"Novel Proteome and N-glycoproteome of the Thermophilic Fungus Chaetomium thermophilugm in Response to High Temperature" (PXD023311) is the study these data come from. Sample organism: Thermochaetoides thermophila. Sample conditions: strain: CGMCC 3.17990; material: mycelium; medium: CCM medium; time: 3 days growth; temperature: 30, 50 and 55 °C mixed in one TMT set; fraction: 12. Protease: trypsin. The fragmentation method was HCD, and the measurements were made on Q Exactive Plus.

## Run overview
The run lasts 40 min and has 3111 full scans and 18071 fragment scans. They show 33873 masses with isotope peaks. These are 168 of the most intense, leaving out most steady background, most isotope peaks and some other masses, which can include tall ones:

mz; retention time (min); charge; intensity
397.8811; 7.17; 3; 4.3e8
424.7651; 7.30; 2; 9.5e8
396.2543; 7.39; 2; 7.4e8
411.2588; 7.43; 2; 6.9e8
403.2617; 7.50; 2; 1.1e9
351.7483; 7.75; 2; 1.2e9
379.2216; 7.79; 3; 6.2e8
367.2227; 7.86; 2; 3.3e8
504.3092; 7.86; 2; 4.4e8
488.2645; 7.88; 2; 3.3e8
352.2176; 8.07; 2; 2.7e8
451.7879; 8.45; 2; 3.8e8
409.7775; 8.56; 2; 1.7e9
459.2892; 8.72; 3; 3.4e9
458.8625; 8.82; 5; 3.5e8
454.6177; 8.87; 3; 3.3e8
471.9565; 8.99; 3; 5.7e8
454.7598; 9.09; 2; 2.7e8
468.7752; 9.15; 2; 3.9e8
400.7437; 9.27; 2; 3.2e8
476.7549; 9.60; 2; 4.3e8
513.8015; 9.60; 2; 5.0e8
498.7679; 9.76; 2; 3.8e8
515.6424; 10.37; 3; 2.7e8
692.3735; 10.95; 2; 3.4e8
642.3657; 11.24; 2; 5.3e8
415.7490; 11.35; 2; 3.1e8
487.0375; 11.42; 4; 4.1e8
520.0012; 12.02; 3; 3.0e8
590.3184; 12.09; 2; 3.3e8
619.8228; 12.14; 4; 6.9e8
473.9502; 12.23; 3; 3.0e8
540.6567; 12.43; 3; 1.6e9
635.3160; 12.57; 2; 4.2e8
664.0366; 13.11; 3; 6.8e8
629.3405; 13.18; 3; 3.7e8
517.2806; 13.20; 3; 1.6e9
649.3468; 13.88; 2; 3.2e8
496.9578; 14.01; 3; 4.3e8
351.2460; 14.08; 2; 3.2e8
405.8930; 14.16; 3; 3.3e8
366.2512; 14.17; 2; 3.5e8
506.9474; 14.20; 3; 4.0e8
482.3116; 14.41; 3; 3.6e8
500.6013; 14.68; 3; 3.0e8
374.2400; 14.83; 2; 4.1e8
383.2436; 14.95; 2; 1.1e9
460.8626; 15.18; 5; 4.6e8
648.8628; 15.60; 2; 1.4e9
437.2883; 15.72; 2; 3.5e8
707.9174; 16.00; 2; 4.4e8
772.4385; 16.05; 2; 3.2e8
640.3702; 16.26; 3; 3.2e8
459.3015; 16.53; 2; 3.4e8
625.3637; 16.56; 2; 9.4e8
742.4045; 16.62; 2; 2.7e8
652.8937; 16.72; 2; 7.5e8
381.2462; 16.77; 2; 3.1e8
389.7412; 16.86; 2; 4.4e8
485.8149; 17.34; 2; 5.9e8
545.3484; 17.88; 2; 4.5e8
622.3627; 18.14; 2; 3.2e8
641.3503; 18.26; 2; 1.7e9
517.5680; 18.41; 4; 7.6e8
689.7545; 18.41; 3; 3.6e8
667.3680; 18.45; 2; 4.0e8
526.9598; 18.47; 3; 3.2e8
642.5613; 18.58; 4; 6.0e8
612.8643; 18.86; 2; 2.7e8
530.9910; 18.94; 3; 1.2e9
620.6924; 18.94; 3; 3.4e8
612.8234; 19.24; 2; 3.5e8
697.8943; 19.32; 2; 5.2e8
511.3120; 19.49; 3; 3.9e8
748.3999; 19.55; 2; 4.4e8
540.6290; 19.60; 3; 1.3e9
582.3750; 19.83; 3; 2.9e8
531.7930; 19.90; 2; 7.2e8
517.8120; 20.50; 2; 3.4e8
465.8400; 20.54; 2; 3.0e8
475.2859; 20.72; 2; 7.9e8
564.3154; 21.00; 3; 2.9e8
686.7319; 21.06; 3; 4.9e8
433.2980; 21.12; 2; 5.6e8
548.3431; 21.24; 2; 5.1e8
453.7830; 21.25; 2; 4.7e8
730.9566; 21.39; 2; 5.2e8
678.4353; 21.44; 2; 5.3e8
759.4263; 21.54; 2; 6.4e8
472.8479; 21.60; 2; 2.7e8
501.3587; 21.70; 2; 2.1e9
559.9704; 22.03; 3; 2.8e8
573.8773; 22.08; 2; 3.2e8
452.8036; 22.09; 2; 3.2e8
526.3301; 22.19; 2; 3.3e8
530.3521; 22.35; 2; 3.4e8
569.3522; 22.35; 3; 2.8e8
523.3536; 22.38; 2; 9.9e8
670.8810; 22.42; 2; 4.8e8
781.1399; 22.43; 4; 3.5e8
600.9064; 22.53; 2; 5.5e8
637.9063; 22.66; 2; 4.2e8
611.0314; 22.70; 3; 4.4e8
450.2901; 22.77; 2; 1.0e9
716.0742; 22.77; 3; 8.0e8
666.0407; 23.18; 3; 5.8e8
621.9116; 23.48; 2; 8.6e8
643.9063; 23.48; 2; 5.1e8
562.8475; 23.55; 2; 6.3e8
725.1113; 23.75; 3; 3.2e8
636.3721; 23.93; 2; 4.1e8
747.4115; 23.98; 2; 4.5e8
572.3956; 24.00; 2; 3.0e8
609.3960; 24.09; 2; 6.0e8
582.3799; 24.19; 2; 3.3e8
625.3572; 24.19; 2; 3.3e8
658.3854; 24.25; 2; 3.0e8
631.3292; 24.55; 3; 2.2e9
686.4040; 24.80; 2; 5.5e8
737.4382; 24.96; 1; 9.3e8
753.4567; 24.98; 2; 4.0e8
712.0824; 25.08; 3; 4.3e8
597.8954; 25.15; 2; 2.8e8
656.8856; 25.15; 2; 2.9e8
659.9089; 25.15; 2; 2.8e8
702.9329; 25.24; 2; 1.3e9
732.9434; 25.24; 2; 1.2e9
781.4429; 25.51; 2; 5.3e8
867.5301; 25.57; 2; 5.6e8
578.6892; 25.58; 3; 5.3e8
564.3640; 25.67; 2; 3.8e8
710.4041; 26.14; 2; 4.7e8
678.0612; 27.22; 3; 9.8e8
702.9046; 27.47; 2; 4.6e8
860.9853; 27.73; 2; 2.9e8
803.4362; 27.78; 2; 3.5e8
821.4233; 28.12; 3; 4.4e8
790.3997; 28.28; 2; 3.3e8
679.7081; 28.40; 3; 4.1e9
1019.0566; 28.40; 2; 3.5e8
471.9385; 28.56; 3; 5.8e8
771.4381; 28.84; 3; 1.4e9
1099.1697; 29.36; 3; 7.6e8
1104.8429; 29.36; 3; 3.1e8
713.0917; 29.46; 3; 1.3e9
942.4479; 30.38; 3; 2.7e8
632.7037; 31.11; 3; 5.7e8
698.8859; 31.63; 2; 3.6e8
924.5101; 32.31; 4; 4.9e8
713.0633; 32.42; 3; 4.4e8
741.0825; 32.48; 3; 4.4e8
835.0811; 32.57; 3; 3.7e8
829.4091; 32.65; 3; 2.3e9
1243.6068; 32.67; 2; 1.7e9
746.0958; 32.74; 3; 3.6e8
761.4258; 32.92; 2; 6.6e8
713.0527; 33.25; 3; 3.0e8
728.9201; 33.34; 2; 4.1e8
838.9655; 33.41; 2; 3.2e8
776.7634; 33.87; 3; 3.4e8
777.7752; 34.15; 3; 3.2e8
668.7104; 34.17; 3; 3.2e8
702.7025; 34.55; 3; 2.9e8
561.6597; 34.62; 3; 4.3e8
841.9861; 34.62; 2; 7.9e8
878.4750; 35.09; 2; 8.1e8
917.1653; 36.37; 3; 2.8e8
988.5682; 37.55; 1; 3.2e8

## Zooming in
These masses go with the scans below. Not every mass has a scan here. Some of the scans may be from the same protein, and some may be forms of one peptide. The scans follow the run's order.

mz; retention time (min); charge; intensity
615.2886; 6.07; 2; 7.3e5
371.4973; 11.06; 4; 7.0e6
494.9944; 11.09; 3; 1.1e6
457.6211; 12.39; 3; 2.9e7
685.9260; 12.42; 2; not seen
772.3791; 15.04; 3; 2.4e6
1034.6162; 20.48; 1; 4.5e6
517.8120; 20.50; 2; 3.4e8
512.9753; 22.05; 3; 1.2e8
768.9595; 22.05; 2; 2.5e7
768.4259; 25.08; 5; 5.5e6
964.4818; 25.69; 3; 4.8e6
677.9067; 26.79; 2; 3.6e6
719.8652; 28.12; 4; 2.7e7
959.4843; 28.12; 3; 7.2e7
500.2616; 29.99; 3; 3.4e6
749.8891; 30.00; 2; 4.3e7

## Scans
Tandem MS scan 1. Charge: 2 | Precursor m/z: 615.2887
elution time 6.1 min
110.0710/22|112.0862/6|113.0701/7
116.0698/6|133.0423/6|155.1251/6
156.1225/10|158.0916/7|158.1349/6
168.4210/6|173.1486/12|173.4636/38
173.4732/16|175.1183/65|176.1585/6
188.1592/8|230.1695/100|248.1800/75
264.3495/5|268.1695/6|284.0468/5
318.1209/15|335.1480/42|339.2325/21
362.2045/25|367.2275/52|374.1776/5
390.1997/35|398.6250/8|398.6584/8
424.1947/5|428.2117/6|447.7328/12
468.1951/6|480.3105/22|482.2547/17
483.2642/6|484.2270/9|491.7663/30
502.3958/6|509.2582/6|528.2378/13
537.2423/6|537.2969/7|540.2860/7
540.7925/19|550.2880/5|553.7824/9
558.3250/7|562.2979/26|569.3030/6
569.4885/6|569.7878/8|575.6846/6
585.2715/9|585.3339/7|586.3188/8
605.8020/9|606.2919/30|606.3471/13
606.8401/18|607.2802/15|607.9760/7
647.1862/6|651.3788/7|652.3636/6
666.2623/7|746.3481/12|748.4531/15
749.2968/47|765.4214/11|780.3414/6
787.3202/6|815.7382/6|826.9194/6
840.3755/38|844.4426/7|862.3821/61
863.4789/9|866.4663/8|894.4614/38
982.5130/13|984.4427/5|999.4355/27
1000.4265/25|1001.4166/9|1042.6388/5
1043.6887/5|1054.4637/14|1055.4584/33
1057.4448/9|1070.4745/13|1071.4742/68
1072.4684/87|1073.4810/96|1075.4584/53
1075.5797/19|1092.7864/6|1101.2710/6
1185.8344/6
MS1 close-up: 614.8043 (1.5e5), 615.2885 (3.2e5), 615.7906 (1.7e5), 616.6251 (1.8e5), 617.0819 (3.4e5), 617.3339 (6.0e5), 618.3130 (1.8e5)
ID: unassigned
A peptide near this m/z would explain some peaks: [TMT6plex]-HIGNNEC[Carbamidomethyl]R [z=2] - 175.1183 [y1], 335.1480 [y2], 480.3105 [b2], 651.3788 [b4], 749.2968 [y6], 765.4214 [b5], 862.3821 [y7], 894.4614 [b6]

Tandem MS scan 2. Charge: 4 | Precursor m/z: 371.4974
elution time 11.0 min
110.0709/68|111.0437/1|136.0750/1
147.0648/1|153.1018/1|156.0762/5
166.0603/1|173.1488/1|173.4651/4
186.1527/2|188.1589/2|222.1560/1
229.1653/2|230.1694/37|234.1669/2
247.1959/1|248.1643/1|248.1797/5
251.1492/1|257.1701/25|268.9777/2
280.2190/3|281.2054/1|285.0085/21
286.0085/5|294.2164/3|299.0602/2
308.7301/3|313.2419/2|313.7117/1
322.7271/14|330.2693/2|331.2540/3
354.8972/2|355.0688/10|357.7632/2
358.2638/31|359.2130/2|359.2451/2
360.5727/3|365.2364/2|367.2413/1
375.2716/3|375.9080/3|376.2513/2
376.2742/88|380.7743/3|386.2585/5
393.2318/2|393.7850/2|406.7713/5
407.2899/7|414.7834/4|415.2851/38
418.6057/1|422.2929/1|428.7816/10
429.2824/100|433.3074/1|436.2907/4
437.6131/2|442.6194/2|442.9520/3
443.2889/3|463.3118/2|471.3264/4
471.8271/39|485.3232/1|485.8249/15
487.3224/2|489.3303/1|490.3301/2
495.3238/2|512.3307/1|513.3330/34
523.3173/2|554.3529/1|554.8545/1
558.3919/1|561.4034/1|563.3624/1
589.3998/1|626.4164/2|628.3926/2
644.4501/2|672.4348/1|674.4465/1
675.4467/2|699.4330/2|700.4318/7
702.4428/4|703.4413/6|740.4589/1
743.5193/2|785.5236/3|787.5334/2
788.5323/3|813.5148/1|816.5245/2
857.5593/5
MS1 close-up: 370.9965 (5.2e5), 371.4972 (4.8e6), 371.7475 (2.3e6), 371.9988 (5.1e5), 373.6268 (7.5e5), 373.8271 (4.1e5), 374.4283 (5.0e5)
ID: [TMT6plex]-K[TMT6plex]GVNLHK[TMT6plex]
How sure: almost certain
Next best: none in contention
Peak labels: 110.0709 [imm H], 230.1694 [whole tag], 251.1492 [internal LH], 257.1701 [y2^2], 294.2164 [b1^2], 313.7117 [y3^2], 322.7271 [b2^2], 358.2638 [y1-18], 359.2451 [y1-17], 367.2413 [parent-17^4], 376.2742 [y1], 429.2824 [b4^2], 485.8249 [b5^2], 495.3238 [y2-18], 513.3330 [y2], 554.3529 [b6^2], 554.8545 [b6^2 13C], 626.4164 [y3], 644.4501 [b2], 740.4589 [y4], 743.5193 [b3], 857.5593 [b4]

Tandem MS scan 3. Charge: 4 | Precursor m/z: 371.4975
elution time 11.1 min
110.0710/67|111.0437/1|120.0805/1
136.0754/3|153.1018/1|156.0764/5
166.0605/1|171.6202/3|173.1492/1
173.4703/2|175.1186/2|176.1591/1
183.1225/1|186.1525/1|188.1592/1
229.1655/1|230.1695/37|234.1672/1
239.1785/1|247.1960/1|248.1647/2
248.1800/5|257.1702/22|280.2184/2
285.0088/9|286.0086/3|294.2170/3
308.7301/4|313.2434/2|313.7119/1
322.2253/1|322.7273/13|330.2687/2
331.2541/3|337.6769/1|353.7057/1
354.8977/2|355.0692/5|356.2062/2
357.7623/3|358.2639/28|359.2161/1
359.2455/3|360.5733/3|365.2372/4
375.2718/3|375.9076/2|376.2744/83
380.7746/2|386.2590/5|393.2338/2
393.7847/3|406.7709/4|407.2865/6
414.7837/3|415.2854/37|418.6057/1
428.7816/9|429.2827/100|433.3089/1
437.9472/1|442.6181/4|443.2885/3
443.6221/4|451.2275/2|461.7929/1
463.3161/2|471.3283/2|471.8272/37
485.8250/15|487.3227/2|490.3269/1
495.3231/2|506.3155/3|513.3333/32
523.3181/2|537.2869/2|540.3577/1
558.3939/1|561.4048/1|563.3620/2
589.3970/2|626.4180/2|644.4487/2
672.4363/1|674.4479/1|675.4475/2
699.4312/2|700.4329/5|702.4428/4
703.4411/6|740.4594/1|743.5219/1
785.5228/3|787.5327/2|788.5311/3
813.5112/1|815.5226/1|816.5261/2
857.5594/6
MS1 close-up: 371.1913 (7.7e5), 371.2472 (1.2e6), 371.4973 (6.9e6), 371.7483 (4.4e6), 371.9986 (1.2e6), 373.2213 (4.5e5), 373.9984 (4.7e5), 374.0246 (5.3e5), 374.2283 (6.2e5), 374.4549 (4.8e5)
Same precursor as scan 2 and at about the same time. Recurring here: scan 2's b4^2, b5^2, y1, y2, y2^2, y3, y3^2 and y4.
ID: [TMT6plex]-K[TMT6plex]GVNLHK[TMT6plex]
How sure: almost certain
Next best: none in contention
Peak labels: 110.0710 [imm H], 230.1695 [whole tag], 257.1702 [y2^2], 294.2170 [b1^2], 313.7119 [y3^2], 322.7273 [b2^2], 358.2639 [y1-18], 359.2455 [y1-17], 376.2744 [y1], 429.2827 [b4^2], 485.8250 [b5^2], 495.3231 [y2-18], 513.3333 [y2], 626.4180 [y3], 644.4487 [b2], 740.4594 [y4], 743.5219 [b3], 857.5594 [b4]

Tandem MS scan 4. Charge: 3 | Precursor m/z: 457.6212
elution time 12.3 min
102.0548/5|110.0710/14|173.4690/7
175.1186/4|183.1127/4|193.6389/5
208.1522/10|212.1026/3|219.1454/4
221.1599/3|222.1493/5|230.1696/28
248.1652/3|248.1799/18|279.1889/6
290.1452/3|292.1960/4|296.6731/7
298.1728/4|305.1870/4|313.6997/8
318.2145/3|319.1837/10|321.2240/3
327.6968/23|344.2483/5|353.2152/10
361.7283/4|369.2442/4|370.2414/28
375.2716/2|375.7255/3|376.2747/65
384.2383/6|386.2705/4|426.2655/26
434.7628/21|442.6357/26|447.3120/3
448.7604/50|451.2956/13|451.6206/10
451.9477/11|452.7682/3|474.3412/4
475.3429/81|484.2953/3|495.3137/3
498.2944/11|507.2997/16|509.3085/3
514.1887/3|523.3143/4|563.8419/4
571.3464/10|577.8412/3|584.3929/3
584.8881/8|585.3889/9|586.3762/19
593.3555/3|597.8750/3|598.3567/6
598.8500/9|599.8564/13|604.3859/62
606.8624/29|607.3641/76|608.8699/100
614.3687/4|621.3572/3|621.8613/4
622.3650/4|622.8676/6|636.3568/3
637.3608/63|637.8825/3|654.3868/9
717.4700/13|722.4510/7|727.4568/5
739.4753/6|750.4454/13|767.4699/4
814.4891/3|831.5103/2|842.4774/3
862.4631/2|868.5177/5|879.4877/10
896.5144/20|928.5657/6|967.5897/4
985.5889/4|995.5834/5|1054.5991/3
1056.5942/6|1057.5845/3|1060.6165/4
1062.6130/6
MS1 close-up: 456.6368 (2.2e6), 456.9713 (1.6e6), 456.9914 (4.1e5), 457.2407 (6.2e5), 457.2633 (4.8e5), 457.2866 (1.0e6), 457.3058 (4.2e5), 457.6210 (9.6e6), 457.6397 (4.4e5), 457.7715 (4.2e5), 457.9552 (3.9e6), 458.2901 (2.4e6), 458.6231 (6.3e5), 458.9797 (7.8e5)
ID: [TMT6plex]-RGPNIEVK[TMT6plex]
How sure: almost certain
Next best: none in contention
Peak labels: 102.0548 [imm E], 193.6389 [b1^2], 212.1026 [internal PN], 222.1493 [b2^2], 230.1696 [whole tag], 319.1837 [b4-17^2], 327.6968 [b4^2], 375.7255 [b5-17^2], 376.2747 [y1], 384.2383 [b5^2], 386.2705 [b1], 426.2655 [b2-17], 448.7604 [b6^2], 451.6206 [parent-18^3], 451.9477 [parent-17^3], 475.3429 [y2], 484.2953 [y7-18^2], 498.2944 [b7^2], 523.3143 [b3-17], 586.3762 [y3-18], 604.3859 [y3], 637.3608 [b4-17], 654.3868 [b4], 717.4700 [y4], 739.4753 [a5], 750.4454 [b5-17], 767.4699 [b5], 814.4891 [y5-17], 831.5103 [y5], 868.5177 [a6], 879.4877 [b6-17], 896.5144 [b6], 928.5657 [y6], 967.5897 [a7], 985.5889 [y7], 995.5834 [b7]

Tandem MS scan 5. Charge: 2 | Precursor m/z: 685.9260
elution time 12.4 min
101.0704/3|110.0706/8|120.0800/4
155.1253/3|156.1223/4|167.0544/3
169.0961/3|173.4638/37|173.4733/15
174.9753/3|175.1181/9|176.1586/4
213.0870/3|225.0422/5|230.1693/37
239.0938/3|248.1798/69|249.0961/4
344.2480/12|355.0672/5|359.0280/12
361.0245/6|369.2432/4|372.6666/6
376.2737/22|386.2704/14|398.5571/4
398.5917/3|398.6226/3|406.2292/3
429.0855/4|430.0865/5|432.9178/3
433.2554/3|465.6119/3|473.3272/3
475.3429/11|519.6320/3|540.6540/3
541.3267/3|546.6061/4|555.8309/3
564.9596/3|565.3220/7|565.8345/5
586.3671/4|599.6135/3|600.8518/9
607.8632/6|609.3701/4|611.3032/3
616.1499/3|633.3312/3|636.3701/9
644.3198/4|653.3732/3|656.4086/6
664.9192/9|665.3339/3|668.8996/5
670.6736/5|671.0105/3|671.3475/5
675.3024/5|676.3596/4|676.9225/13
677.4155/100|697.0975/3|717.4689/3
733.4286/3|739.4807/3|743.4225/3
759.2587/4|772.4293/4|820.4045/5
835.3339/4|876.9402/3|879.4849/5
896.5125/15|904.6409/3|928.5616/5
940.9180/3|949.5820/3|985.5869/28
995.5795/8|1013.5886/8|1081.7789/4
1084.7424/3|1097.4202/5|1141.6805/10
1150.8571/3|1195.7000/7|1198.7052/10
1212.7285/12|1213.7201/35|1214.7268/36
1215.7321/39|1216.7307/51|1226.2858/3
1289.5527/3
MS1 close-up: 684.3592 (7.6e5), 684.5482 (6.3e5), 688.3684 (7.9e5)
Same neutral mass as scan 4, in a different charge state and at about the same time. Recurring here: scan 4's b1, b6, b7, y1, y2, y4, y6 and y7.
ID: [TMT6plex]-RGPNIEVK[TMT6plex]
How sure: highly likely
Next best: none in contention
Peak labels: 230.1693 [whole tag], 376.2737 [y1], 386.2704 [b1], 475.3429 [y2], 636.3701 [b4-18], 676.9225 [parent-18^2], 677.4155 [parent-17^2], 717.4689 [y4], 879.4849 [b6-17], 896.5125 [b6], 928.5616 [y6], 985.5869 [y7], 995.5795 [b7]

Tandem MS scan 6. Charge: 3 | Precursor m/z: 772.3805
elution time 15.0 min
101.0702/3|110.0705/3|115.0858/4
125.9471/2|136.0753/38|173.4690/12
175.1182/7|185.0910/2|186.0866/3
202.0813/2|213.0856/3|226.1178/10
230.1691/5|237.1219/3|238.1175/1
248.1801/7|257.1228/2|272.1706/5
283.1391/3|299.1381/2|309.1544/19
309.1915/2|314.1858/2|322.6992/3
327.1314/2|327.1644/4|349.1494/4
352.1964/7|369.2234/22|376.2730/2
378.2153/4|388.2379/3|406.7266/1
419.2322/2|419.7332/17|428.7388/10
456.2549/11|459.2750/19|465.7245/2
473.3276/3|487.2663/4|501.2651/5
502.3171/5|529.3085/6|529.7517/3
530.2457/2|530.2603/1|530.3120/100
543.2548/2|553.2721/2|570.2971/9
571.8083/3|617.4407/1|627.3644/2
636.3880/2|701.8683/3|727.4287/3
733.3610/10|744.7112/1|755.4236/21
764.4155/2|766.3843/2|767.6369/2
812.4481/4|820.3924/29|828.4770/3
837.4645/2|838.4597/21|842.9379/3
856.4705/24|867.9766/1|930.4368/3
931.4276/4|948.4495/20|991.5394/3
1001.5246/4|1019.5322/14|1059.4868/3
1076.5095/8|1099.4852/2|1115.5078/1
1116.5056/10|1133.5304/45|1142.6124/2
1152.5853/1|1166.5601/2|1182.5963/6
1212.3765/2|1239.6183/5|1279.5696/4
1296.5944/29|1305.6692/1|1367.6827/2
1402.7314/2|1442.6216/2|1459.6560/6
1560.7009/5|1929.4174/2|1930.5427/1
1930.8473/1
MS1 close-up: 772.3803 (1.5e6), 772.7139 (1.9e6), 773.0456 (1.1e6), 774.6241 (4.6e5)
ID: [TMT6plex]-SAAAPQTYYGQQSYNSPPR
How sure: almost certain
Next best: none in contention
Peak labels: 101.0702 [imm Q], 136.0753 [imm Y], 175.1182 [y1], 185.0910 [internal SP], 186.0866 [internal GQ], 202.0813 [internal NS], 226.1178 [internal PQ], 230.1691 [whole tag], 257.1228 [internal QQ], 272.1706 [y2], 299.1381 [internal YY-28], 309.1544 [internal PQT-18], 327.1314 [internal YY], 327.1644 [internal PQT], 349.1494 [internal YGQ], 352.1964 [y3-17], 369.2234 [y3], 388.2379 [b2], 456.2549 [y4], 459.2750 [b3], 465.7245 [y8-18^2], 502.3171 [a4], 529.7517 [y9-18^2], 530.2457 [y9-17^2], 530.3120 [b4], 553.2721 [y5-17], 570.2971 [y5], 627.3644 [b5], 727.4287 [a6], 733.3610 [y6], 755.4236 [b6], 820.3924 [y7], 828.4770 [a7], 838.4597 [b7-18], 856.4705 [b7], 930.4368 [y8-18], 931.4276 [y8-17], 948.4495 [y8], 991.5394 [a8], 1001.5246 [b8-18], 1019.5322 [b8], 1059.4868 [y9-17], 1076.5095 [y9], 1116.5056 [y10-17], 1133.5304 [y10], 1182.5963 [b9], 1239.6183 [b10], 1279.5696 [y11-17], 1296.5944 [y11], 1367.6827 [b11], 1442.6216 [y12-17], 1459.6560 [y12], 1560.7009 [y13]

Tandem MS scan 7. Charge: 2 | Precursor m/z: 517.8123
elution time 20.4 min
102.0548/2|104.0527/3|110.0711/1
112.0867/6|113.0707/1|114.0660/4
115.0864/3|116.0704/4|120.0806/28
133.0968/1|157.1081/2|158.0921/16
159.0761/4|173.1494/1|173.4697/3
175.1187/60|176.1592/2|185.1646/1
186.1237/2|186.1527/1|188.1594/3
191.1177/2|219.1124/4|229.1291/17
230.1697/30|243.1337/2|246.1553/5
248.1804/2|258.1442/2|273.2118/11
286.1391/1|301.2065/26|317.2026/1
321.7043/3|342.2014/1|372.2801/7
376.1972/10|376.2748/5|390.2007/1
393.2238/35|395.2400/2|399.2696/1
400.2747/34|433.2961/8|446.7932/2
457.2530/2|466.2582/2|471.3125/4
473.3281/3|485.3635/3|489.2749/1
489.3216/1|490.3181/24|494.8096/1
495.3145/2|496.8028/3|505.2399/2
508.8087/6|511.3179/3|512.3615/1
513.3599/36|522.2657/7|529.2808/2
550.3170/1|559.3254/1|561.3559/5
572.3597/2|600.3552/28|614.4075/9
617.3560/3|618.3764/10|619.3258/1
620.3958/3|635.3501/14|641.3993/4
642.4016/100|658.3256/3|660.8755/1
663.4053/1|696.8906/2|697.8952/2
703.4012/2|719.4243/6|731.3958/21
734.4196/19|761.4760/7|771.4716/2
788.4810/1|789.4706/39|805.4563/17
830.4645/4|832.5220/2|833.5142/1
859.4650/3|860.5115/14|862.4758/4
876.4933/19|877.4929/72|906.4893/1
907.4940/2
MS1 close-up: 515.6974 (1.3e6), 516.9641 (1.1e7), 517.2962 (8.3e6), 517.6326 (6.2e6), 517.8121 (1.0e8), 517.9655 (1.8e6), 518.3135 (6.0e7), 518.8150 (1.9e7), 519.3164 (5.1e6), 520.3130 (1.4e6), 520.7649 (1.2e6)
ID: [TMT6plex]-AVIEFAR
How sure: almost certain
Next best: none in contention
Peak labels: 102.0548 [imm E], 112.0867 [imm R-17], 120.0806 [imm F], 157.1081 [y1-18], 158.0921 [y1-17], 175.1187 [y1], 191.1177 [internal FA-28], 219.1124 [internal FA], 229.1291 [y2-17], 230.1697 [whole tag], 243.1337 [internal IE], 246.1553 [y2], 273.2118 [a1], 301.2065 [b1], 342.2014 [internal VIE], 372.2801 [a2], 376.1972 [y3-17], 390.2007 [internal IEF], 393.2238 [y3], 400.2747 [b2], 485.3635 [a3], 505.2399 [y4-17], 508.8087 [parent-18^2], 513.3599 [b3], 522.2657 [y4], 614.4075 [a4], 635.3501 [y5], 642.4016 [b4], 734.4196 [y6], 761.4760 [a5], 789.4706 [b5], 860.5115 [b6]
Probably co-isolated: [TMT6plex]-AVAEMVTGAGGK[TMT6plex] [z=3] - 376.2748 [y1], 433.2961 [y2], 471.3125 [b3], 490.3181 [y3], 561.3559 [y4], 600.3552 [b4], 618.3764 [y5], 719.4243 [y6], 731.3958 [b5], 830.4645 [b6]

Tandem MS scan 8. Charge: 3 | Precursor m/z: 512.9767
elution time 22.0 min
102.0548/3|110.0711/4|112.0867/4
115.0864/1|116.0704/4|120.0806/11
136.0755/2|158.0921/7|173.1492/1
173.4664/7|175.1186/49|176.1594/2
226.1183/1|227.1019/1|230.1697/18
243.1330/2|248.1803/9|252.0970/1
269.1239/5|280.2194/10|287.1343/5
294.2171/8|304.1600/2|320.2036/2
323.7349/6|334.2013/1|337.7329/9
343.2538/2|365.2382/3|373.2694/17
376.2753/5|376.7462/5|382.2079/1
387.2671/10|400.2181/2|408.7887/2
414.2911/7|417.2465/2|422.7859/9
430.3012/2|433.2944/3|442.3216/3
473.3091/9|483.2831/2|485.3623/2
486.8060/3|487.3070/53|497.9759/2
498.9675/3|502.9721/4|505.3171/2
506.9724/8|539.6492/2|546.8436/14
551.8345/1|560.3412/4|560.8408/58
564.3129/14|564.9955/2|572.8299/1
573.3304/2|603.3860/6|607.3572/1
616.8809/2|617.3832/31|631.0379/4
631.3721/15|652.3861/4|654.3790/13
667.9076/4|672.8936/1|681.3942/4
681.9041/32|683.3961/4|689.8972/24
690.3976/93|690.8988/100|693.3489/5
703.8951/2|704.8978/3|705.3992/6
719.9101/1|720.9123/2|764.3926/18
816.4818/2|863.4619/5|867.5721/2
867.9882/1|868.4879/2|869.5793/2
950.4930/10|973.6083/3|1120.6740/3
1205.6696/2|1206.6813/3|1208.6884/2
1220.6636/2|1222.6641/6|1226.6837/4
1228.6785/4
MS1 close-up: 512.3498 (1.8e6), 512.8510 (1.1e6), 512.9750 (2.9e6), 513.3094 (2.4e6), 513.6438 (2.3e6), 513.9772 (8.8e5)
ID: [TMT6plex]-K[TMT6plex]SVAEFLER
How sure: almost certain
Next best: none in contention
Peak labels: 102.0548 [imm E], 112.0867 [imm R-17], 120.0806 [imm F], 158.0921 [y1-17], 175.1186 [y1], 230.1697 [whole tag], 243.1330 [internal LE], 287.1343 [y2-17], 294.2171 [b1^2], 304.1600 [y2], 337.7329 [b2^2], 387.2671 [b3^2], 400.2181 [y3-17], 417.2465 [y3], 422.7859 [b4^2], 487.3070 [b5^2], 506.9724 [parent-18^3], 551.8345 [b6-18^2], 560.8408 [b6^2], 564.3129 [y4], 617.3832 [b7^2], 672.8936 [b8-18^2], 681.9041 [b8^2], 693.3489 [y5], 764.3926 [y6], 863.4619 [y7], 950.4930 [y8], 973.6083 [b5], 1120.6740 [b6]

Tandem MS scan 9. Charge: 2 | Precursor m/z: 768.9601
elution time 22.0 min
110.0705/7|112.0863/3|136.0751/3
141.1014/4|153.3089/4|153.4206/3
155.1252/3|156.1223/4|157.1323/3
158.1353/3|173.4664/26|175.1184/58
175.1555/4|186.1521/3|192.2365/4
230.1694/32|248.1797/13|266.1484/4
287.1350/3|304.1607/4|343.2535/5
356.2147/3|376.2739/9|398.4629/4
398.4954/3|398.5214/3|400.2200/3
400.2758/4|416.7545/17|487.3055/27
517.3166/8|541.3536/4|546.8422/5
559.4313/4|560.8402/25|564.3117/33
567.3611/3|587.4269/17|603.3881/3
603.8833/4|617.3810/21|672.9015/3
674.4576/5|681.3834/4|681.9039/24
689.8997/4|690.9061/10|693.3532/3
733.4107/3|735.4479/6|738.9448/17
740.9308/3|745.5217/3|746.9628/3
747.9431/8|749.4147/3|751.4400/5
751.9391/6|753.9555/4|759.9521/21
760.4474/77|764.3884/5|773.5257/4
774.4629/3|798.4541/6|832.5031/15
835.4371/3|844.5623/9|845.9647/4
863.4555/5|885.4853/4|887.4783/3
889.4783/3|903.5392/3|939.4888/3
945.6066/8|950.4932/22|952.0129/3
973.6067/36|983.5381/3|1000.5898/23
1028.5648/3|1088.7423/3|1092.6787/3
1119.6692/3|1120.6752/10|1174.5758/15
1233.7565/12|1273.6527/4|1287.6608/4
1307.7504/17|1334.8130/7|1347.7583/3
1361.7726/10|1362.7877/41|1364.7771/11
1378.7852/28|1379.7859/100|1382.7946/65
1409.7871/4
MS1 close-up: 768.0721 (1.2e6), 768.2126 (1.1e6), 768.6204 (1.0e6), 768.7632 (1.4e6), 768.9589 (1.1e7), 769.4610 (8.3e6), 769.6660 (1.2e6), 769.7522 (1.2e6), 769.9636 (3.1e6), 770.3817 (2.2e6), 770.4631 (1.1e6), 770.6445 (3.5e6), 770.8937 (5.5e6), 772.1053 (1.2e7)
The same neutral mass as scan 8, in a different charge state and at about the same time. The peaks in common include that scan's b8^2, y1, y2, y4, y5, y6, y7 and y8.
ID: [TMT6plex]-K[TMT6plex]SVAEFLER
How sure: almost certain
Next best: none in contention
Peak labels: 112.0863 [imm R-17], 175.1184 [y1], 230.1694 [whole tag], 287.1350 [y2-17], 304.1607 [y2], 400.2200 [y3-17], 487.3055 [b5^2], 559.4313 [a1], 560.8402 [b6^2], 564.3117 [y4], 587.4269 [b1], 617.3810 [b7^2], 672.9015 [b8-18^2], 674.4576 [b2], 681.9039 [b8^2], 693.3532 [y5], 759.9521 [parent-18^2], 760.4474 [parent-17^2], 764.3884 [y6], 773.5257 [b3], 844.5623 [b4], 863.4555 [y7], 945.6066 [a5], 950.4932 [y8], 973.6067 [b5], 1092.6787 [a6], 1120.6752 [b6], 1233.7565 [b7], 1362.7877 [b8]

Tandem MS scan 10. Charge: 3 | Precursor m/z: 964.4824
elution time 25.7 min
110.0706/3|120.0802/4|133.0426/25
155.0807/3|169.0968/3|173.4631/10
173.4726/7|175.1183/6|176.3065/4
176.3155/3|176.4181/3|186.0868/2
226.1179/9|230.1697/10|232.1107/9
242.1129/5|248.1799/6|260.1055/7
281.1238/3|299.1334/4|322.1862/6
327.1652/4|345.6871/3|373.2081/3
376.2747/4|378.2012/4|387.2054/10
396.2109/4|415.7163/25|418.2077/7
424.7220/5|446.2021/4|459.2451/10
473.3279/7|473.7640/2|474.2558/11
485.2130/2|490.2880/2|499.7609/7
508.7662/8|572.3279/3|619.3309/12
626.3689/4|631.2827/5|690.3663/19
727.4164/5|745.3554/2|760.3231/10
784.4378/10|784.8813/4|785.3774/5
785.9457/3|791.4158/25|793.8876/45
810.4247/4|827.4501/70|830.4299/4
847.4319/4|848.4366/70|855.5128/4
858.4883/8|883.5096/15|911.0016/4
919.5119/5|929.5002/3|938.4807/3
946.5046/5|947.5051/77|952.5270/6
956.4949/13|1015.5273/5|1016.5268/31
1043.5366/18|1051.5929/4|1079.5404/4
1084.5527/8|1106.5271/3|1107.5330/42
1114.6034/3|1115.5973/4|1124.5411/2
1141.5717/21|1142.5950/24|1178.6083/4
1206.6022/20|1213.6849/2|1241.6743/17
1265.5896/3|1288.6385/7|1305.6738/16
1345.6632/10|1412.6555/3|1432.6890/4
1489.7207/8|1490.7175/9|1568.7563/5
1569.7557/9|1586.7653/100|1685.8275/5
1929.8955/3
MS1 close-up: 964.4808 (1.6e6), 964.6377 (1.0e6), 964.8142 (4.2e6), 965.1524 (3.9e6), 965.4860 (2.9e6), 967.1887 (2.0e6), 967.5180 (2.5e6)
ID: [TMT6plex]-M[Oxidation]LEATGVC[Carbamidomethyl]VVPGSGFGQEPGTLHFR
How sure: almost certain
Next best: none in contention
Peak labels: 110.0706 [imm H], 120.0802 [imm F], 133.0426 [imm C(cam)], 155.0807 [internal PG], 175.1183 [y1], 186.0868 [internal GQ], 230.1697 [whole tag], 232.1107 [internal VC[Carbamidomethyl]-28], 242.1129 [internal PGS], 260.1055 [internal VC[Carbamidomethyl]], 299.1334 [internal PGSG], 322.1862 [y2], 446.2021 [internal PGSGF], 459.2451 [y3], 490.2880 [b2], 572.3279 [y4], 619.3309 [b3], 626.3689 [b4-64], 690.3663 [b4], 727.4164 [b5-64], 745.3554 [y14^2], 784.4378 [b6-64], 784.8813 [y15-18^2], 785.3774 [y15-17^2], 791.4158 [b5], 793.8876 [y15^2], 810.4247 [y7-17], 827.4501 [y7], 830.4299 [b6-18], 848.4366 [b6], 883.5096 [b7-64], 919.5119 [a7], 929.5002 [b7-18], 938.4807 [y8-18], 947.5051 [b7], 956.4949 [y8], 1043.5366 [b8-64], 1079.5404 [a8], 1084.5527 [y9], 1107.5330 [b8], 1124.5411 [y10-17], 1141.5717 [y10], 1178.6083 [a9], 1206.6022 [b9], 1241.6743 [b10-64], 1288.6385 [y11], 1305.6738 [b10], 1345.6632 [y12], 1432.6890 [y13], 1489.7207 [y14], 1490.7175 [y14 13C], 1568.7563 [y15-18], 1569.7557 [y15-18 13C], 1586.7653 [y15], 1685.8275 [y16]

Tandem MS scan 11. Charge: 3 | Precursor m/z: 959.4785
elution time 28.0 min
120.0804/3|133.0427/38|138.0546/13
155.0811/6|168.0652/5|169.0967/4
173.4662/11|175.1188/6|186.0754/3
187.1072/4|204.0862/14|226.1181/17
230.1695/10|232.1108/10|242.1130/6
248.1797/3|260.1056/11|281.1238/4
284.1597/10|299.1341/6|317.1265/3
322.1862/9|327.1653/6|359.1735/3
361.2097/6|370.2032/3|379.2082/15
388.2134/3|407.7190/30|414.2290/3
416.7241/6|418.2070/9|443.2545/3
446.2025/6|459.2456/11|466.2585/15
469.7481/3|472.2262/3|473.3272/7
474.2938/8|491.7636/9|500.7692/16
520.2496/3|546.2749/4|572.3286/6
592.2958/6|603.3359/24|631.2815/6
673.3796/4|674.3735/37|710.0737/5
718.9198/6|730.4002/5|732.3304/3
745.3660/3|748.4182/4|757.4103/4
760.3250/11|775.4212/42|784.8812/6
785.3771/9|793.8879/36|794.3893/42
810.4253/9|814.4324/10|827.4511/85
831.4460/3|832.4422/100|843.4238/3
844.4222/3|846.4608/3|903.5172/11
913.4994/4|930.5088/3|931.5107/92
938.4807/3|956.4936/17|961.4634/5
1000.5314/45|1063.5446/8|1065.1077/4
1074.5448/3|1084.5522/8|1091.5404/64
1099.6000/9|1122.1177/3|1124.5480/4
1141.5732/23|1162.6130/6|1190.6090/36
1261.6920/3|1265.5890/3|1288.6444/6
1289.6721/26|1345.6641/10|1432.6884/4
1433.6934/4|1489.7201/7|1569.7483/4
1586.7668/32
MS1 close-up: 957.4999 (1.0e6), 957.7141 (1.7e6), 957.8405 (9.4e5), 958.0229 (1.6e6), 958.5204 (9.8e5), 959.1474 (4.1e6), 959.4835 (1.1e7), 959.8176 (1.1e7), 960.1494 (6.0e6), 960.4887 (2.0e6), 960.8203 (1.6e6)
ID: [TMT6plex]-MLEATGVC[Carbamidomethyl]VVPGSGFGQEPGTLHFR at M+1
How sure: highly likely
Next best: none in contention
Peak labels: 120.0804 [imm F], 133.0427 [imm C(cam)], 155.0811 [internal PG], 175.1188 [y1], 230.1695 [whole tag], 232.1108 [internal VC[Carbamidomethyl]-28], 242.1130 [internal PGS], 260.1056 [internal VC[Carbamidomethyl]], 299.1341 [internal PGSG], 317.1265 [internal GVC[Carbamidomethyl]], 322.1862 [y2], 359.1735 [internal VC[Carbamidomethyl]V], 361.2097 [b1], 414.2290 [y7^2], 446.2025 [internal PGSGF], 459.2456 [y3], 469.7481 [y8-18^2], 474.2938 [b2], 572.3286 [y4], 603.3359 [b3], 673.3796 [y5], 674.3735 [b4], 730.4002 [y6], 745.3660 [y14^2], 757.4103 [b5-18], 775.4212 [b5], 784.8812 [y15-18^2], 785.3771 [y15-17^2], 793.8879 [y15^2], 794.3893 [y15^2 13C], 810.4253 [y7-17], 814.4324 [b6-18], 827.4511 [y7], 832.4422 [b6], 843.4238 [y16^2], 903.5172 [a7], 913.4994 [b7-18], 931.5107 [b7], 938.4807 [y8-18], 956.4936 [y8], 1063.5446 [a8], 1084.5522 [y9], 1091.5404 [b8], 1124.5480 [y10-17], 1141.5732 [y10], 1162.6130 [a9], 1190.6090 [b9], 1288.6444 [y11], 1289.6721 [b10], 1345.6641 [y12], 1432.6884 [y13], 1433.6934 [y13 13C], 1489.7201 [y14], 1569.7483 [y15-17], 1586.7668 [y15]

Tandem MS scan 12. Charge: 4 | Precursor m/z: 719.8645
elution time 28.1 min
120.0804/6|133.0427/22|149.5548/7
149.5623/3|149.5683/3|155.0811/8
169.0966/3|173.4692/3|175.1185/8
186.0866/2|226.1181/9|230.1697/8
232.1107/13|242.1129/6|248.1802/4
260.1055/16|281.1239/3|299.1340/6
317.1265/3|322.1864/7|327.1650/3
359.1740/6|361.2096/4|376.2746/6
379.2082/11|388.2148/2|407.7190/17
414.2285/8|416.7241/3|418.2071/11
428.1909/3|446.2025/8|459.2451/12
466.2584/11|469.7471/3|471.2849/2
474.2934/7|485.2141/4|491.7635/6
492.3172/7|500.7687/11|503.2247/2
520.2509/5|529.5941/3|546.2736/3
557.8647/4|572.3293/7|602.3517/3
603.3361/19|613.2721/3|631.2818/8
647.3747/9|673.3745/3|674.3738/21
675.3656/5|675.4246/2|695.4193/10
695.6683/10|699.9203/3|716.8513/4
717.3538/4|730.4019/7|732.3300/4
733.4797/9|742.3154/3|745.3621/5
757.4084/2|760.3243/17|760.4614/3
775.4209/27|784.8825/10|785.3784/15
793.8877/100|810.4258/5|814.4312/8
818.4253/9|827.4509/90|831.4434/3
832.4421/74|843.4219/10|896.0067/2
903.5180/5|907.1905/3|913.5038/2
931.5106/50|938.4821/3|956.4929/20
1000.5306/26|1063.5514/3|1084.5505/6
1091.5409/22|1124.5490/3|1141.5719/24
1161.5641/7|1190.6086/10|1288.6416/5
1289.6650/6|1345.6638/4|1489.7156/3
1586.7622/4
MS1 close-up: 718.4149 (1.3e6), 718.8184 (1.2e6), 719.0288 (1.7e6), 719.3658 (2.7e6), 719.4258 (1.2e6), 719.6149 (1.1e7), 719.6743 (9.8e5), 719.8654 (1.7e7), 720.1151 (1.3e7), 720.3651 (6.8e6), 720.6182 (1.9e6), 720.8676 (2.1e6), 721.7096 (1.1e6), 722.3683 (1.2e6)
ID: [TMT6plex]-MLEATGVC[Carbamidomethyl]VVPGSGFGQEPGTLHFR at M+1
How sure: almost certain
Next best: none in contention
Peak labels: 120.0804 [imm F], 133.0427 [imm C(cam)], 155.0811 [internal PG], 175.1185 [y1], 186.0866 [internal GQ], 230.1697 [whole tag], 232.1107 [internal VC[Carbamidomethyl]-28], 242.1129 [internal PGS], 260.1055 [internal VC[Carbamidomethyl]], 299.1340 [internal PGSG], 317.1265 [internal GVC[Carbamidomethyl]], 322.1864 [y2], 359.1740 [internal VC[Carbamidomethyl]V], 361.2096 [b1], 414.2285 [y7^2], 446.2025 [internal PGSGF], 459.2451 [y3], 469.7471 [y8-18^2], 474.2934 [b2], 503.2247 [internal PGSGFG], 529.5941 [y15^3], 572.3293 [y4], 603.3361 [b3], 673.3745 [y5], 674.3738 [b4], 716.8513 [y13^2], 717.3538 [y13^2 13C], 730.4019 [y6], 745.3621 [y14^2], 757.4084 [b5-18], 775.4209 [b5], 784.8825 [y15-18^2], 785.3784 [y15-17^2], 793.8877 [y15^2], 810.4258 [y7-17], 814.4312 [b6-18], 827.4509 [y7], 832.4421 [b6], 843.4219 [y16^2], 903.5180 [a7], 913.5038 [b7-18], 931.5106 [b7], 938.4821 [y8-18], 956.4929 [y8], 1063.5514 [a8], 1084.5505 [y9], 1091.5409 [b8], 1124.5490 [y10-17], 1141.5719 [y10], 1190.6086 [b9], 1288.6416 [y11], 1345.6638 [y12], 1489.7156 [y14], 1586.7622 [y15]

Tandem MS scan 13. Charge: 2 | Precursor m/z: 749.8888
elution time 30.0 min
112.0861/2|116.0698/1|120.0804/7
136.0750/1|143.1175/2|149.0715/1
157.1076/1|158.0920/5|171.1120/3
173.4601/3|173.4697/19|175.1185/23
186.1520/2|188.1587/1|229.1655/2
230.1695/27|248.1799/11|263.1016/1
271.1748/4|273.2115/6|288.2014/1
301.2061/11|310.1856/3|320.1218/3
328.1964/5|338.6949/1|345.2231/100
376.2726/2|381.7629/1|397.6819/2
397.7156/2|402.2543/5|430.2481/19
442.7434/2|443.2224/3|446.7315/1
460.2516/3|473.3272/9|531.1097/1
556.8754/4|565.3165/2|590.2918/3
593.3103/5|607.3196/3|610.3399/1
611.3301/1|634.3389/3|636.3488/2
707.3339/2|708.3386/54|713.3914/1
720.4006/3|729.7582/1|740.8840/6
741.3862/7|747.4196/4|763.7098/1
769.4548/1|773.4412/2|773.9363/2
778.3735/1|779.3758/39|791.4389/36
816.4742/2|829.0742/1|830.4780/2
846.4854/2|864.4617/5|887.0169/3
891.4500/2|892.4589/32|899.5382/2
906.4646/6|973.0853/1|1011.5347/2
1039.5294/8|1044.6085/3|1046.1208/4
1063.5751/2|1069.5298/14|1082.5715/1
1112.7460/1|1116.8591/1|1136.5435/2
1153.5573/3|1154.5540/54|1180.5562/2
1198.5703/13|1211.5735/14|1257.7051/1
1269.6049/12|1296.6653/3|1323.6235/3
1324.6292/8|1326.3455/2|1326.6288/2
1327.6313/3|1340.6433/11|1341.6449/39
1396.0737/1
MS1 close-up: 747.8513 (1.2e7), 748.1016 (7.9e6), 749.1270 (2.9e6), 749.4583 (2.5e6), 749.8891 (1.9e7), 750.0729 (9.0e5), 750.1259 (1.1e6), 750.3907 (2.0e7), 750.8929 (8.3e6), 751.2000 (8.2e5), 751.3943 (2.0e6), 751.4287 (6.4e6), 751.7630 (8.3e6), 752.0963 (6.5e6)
ID: [TMT6plex]-AEYDAIFN[Deamidated]GLR
How sure: almost certain
Next best: none in contention
Peak labels: 112.0861 [imm R-17], 120.0804 [imm F], 136.0750 [imm Y], 143.1175 [internal GL-28], 157.1076 [y1-18], 158.0920 [y1-17], 171.1120 [internal GL], 175.1185 [y1], 230.1695 [whole tag], 263.1016 [internal FN[Deamidated]], 271.1748 [y2-17], 273.2115 [a1], 288.2014 [y2], 301.2061 [b1], 320.1218 [internal FN[Deamidated]G], 328.1964 [y3-17], 345.2231 [y3], 402.2543 [a2], 430.2481 [b2], 443.2224 [y4-17], 460.2516 [y4], 565.3165 [a3], 590.2918 [y5-17], 593.3103 [b3], 607.3196 [y5], 708.3386 [b4], 720.4006 [y6], 740.8840 [parent-18^2], 741.3862 [parent-18^2 13C], 779.3758 [b5], 791.4389 [y7], 864.4617 [a6], 892.4589 [b6], 906.4646 [y8], 1011.5347 [a7], 1039.5294 [b7], 1069.5298 [y9], 1136.5435 [b8-18], 1154.5540 [b8], 1180.5562 [y10-18], 1198.5703 [y10], 1211.5735 [b9]

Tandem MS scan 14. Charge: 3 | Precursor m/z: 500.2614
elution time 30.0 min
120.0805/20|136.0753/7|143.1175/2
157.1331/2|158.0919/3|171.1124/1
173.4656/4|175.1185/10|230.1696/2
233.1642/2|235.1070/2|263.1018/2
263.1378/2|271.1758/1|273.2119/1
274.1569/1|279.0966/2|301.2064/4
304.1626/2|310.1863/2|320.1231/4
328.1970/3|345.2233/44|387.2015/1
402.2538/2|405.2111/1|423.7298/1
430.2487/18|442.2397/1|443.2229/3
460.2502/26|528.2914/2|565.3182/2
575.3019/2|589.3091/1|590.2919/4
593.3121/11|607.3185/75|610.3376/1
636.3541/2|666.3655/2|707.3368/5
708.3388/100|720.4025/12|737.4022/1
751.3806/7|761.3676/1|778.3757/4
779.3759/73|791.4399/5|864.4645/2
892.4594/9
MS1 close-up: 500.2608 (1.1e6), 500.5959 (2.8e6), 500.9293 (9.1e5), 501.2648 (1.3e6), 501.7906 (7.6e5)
The same neutral mass as scan 13, at another charge and at about the same time. The peaks in common include scan 13's b5, b6, y1, y3, y4, y5, y6 and y7.
ID: [TMT6plex]-AEYDAIFN[Deamidated]GLR
How sure: almost certain
Next best: none in contention
Peak labels: 120.0805 [imm F], 136.0753 [imm Y], 143.1175 [internal GL-28], 158.0919 [y1-17], 171.1124 [internal GL], 175.1185 [y1], 230.1696 [whole tag], 235.1070 [internal FN[Deamidated]-28], 263.1018 [internal FN[Deamidated]], 271.1758 [y2-17], 273.2119 [a1], 279.0966 [internal YD], 301.2064 [b1], 304.1626 [y5^2], 320.1231 [internal FN[Deamidated]G], 328.1970 [y3-17], 345.2233 [y3], 402.2538 [a2], 430.2487 [b2], 442.2397 [y4-18], 443.2229 [y4-17], 460.2502 [y4], 565.3182 [a3], 575.3019 [b3-18], 590.2919 [y5-17], 593.3121 [b3], 607.3185 [y5], 708.3388 [b4], 720.4025 [y6], 751.3806 [a5], 761.3676 [b5-18], 779.3759 [b5], 791.4399 [y7], 864.4645 [a6], 892.4594 [b6]

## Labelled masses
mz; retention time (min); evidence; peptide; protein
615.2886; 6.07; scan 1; not assigned; -
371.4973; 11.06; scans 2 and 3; [TMT6plex]-K[TMT6plex]GVNLHK[TMT6plex]; Uncharacterized protein (G0SEH1)
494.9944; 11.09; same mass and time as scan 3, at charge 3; [TMT6plex]-K[TMT6plex]GVNLHK[TMT6plex]; Uncharacterized protein (G0SEH1)
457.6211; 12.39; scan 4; [TMT6plex]-RGPNIEVK[TMT6plex]; Uncharacterized protein (G0SEH1)
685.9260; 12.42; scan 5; [TMT6plex]-RGPNIEVK[TMT6plex]; Uncharacterized protein (G0SEH1)
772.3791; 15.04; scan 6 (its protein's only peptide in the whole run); [TMT6plex]-SAAAPQTYYGQQSYNSPPR; HTH APSES-type domain-containing protein (G0SDE3) (rests on one peptide)
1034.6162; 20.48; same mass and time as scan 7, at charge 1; [TMT6plex]-AVIEFAR; Glutamate pyruvate transaminase (G0S8Z8)
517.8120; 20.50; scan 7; [TMT6plex]-AVIEFAR; Glutamate pyruvate transaminase (G0S8Z8)
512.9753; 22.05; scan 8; [TMT6plex]-K[TMT6plex]SVAEFLER; Glutamate pyruvate transaminase (G0S8Z8)
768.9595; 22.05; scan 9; [TMT6plex]-K[TMT6plex]SVAEFLER; Glutamate pyruvate transaminase (G0S8Z8)
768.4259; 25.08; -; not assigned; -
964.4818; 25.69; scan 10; [TMT6plex]-M[Oxidation]LEATGVC[Carbamidomethyl]VVPGSGFGQEPGTLHFR; Glutamate pyruvate transaminase (G0S8Z8)
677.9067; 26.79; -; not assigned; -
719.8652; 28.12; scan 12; [TMT6plex]-MLEATGVC[Carbamidomethyl]VVPGSGFGQEPGTLHFR at M+1; Glutamate pyruvate transaminase (G0S8Z8)
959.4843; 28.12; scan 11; [TMT6plex]-MLEATGVC[Carbamidomethyl]VVPGSGFGQEPGTLHFR at M+1; Glutamate pyruvate transaminase (G0S8Z8)
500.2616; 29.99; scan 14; [TMT6plex]-AEYDAIFN[Deamidated]GLR; Glutamate pyruvate transaminase (G0S8Z8)
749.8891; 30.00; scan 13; [TMT6plex]-AEYDAIFN[Deamidated]GLR; Glutamate pyruvate transaminase (G0S8Z8)

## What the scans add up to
- Scans 2, 3, 4 and 5: 2 peptides of Uncharacterized protein (CTHT_0063730, G0SEH1, Chaetomium thermophilum). These scans cover residues 128-135 and 396-402 of its 422 residues.
- Scans 7, 8, 9, 10, 11, 12, 13 and 14: 4 peptides of Glutamate pyruvate transaminase (CTHT_0044020, G0S8Z8, Chaetomium thermophilum). These scans cover residues 130-138, 250-256, 371-381 and 437-461 of its 488 residues.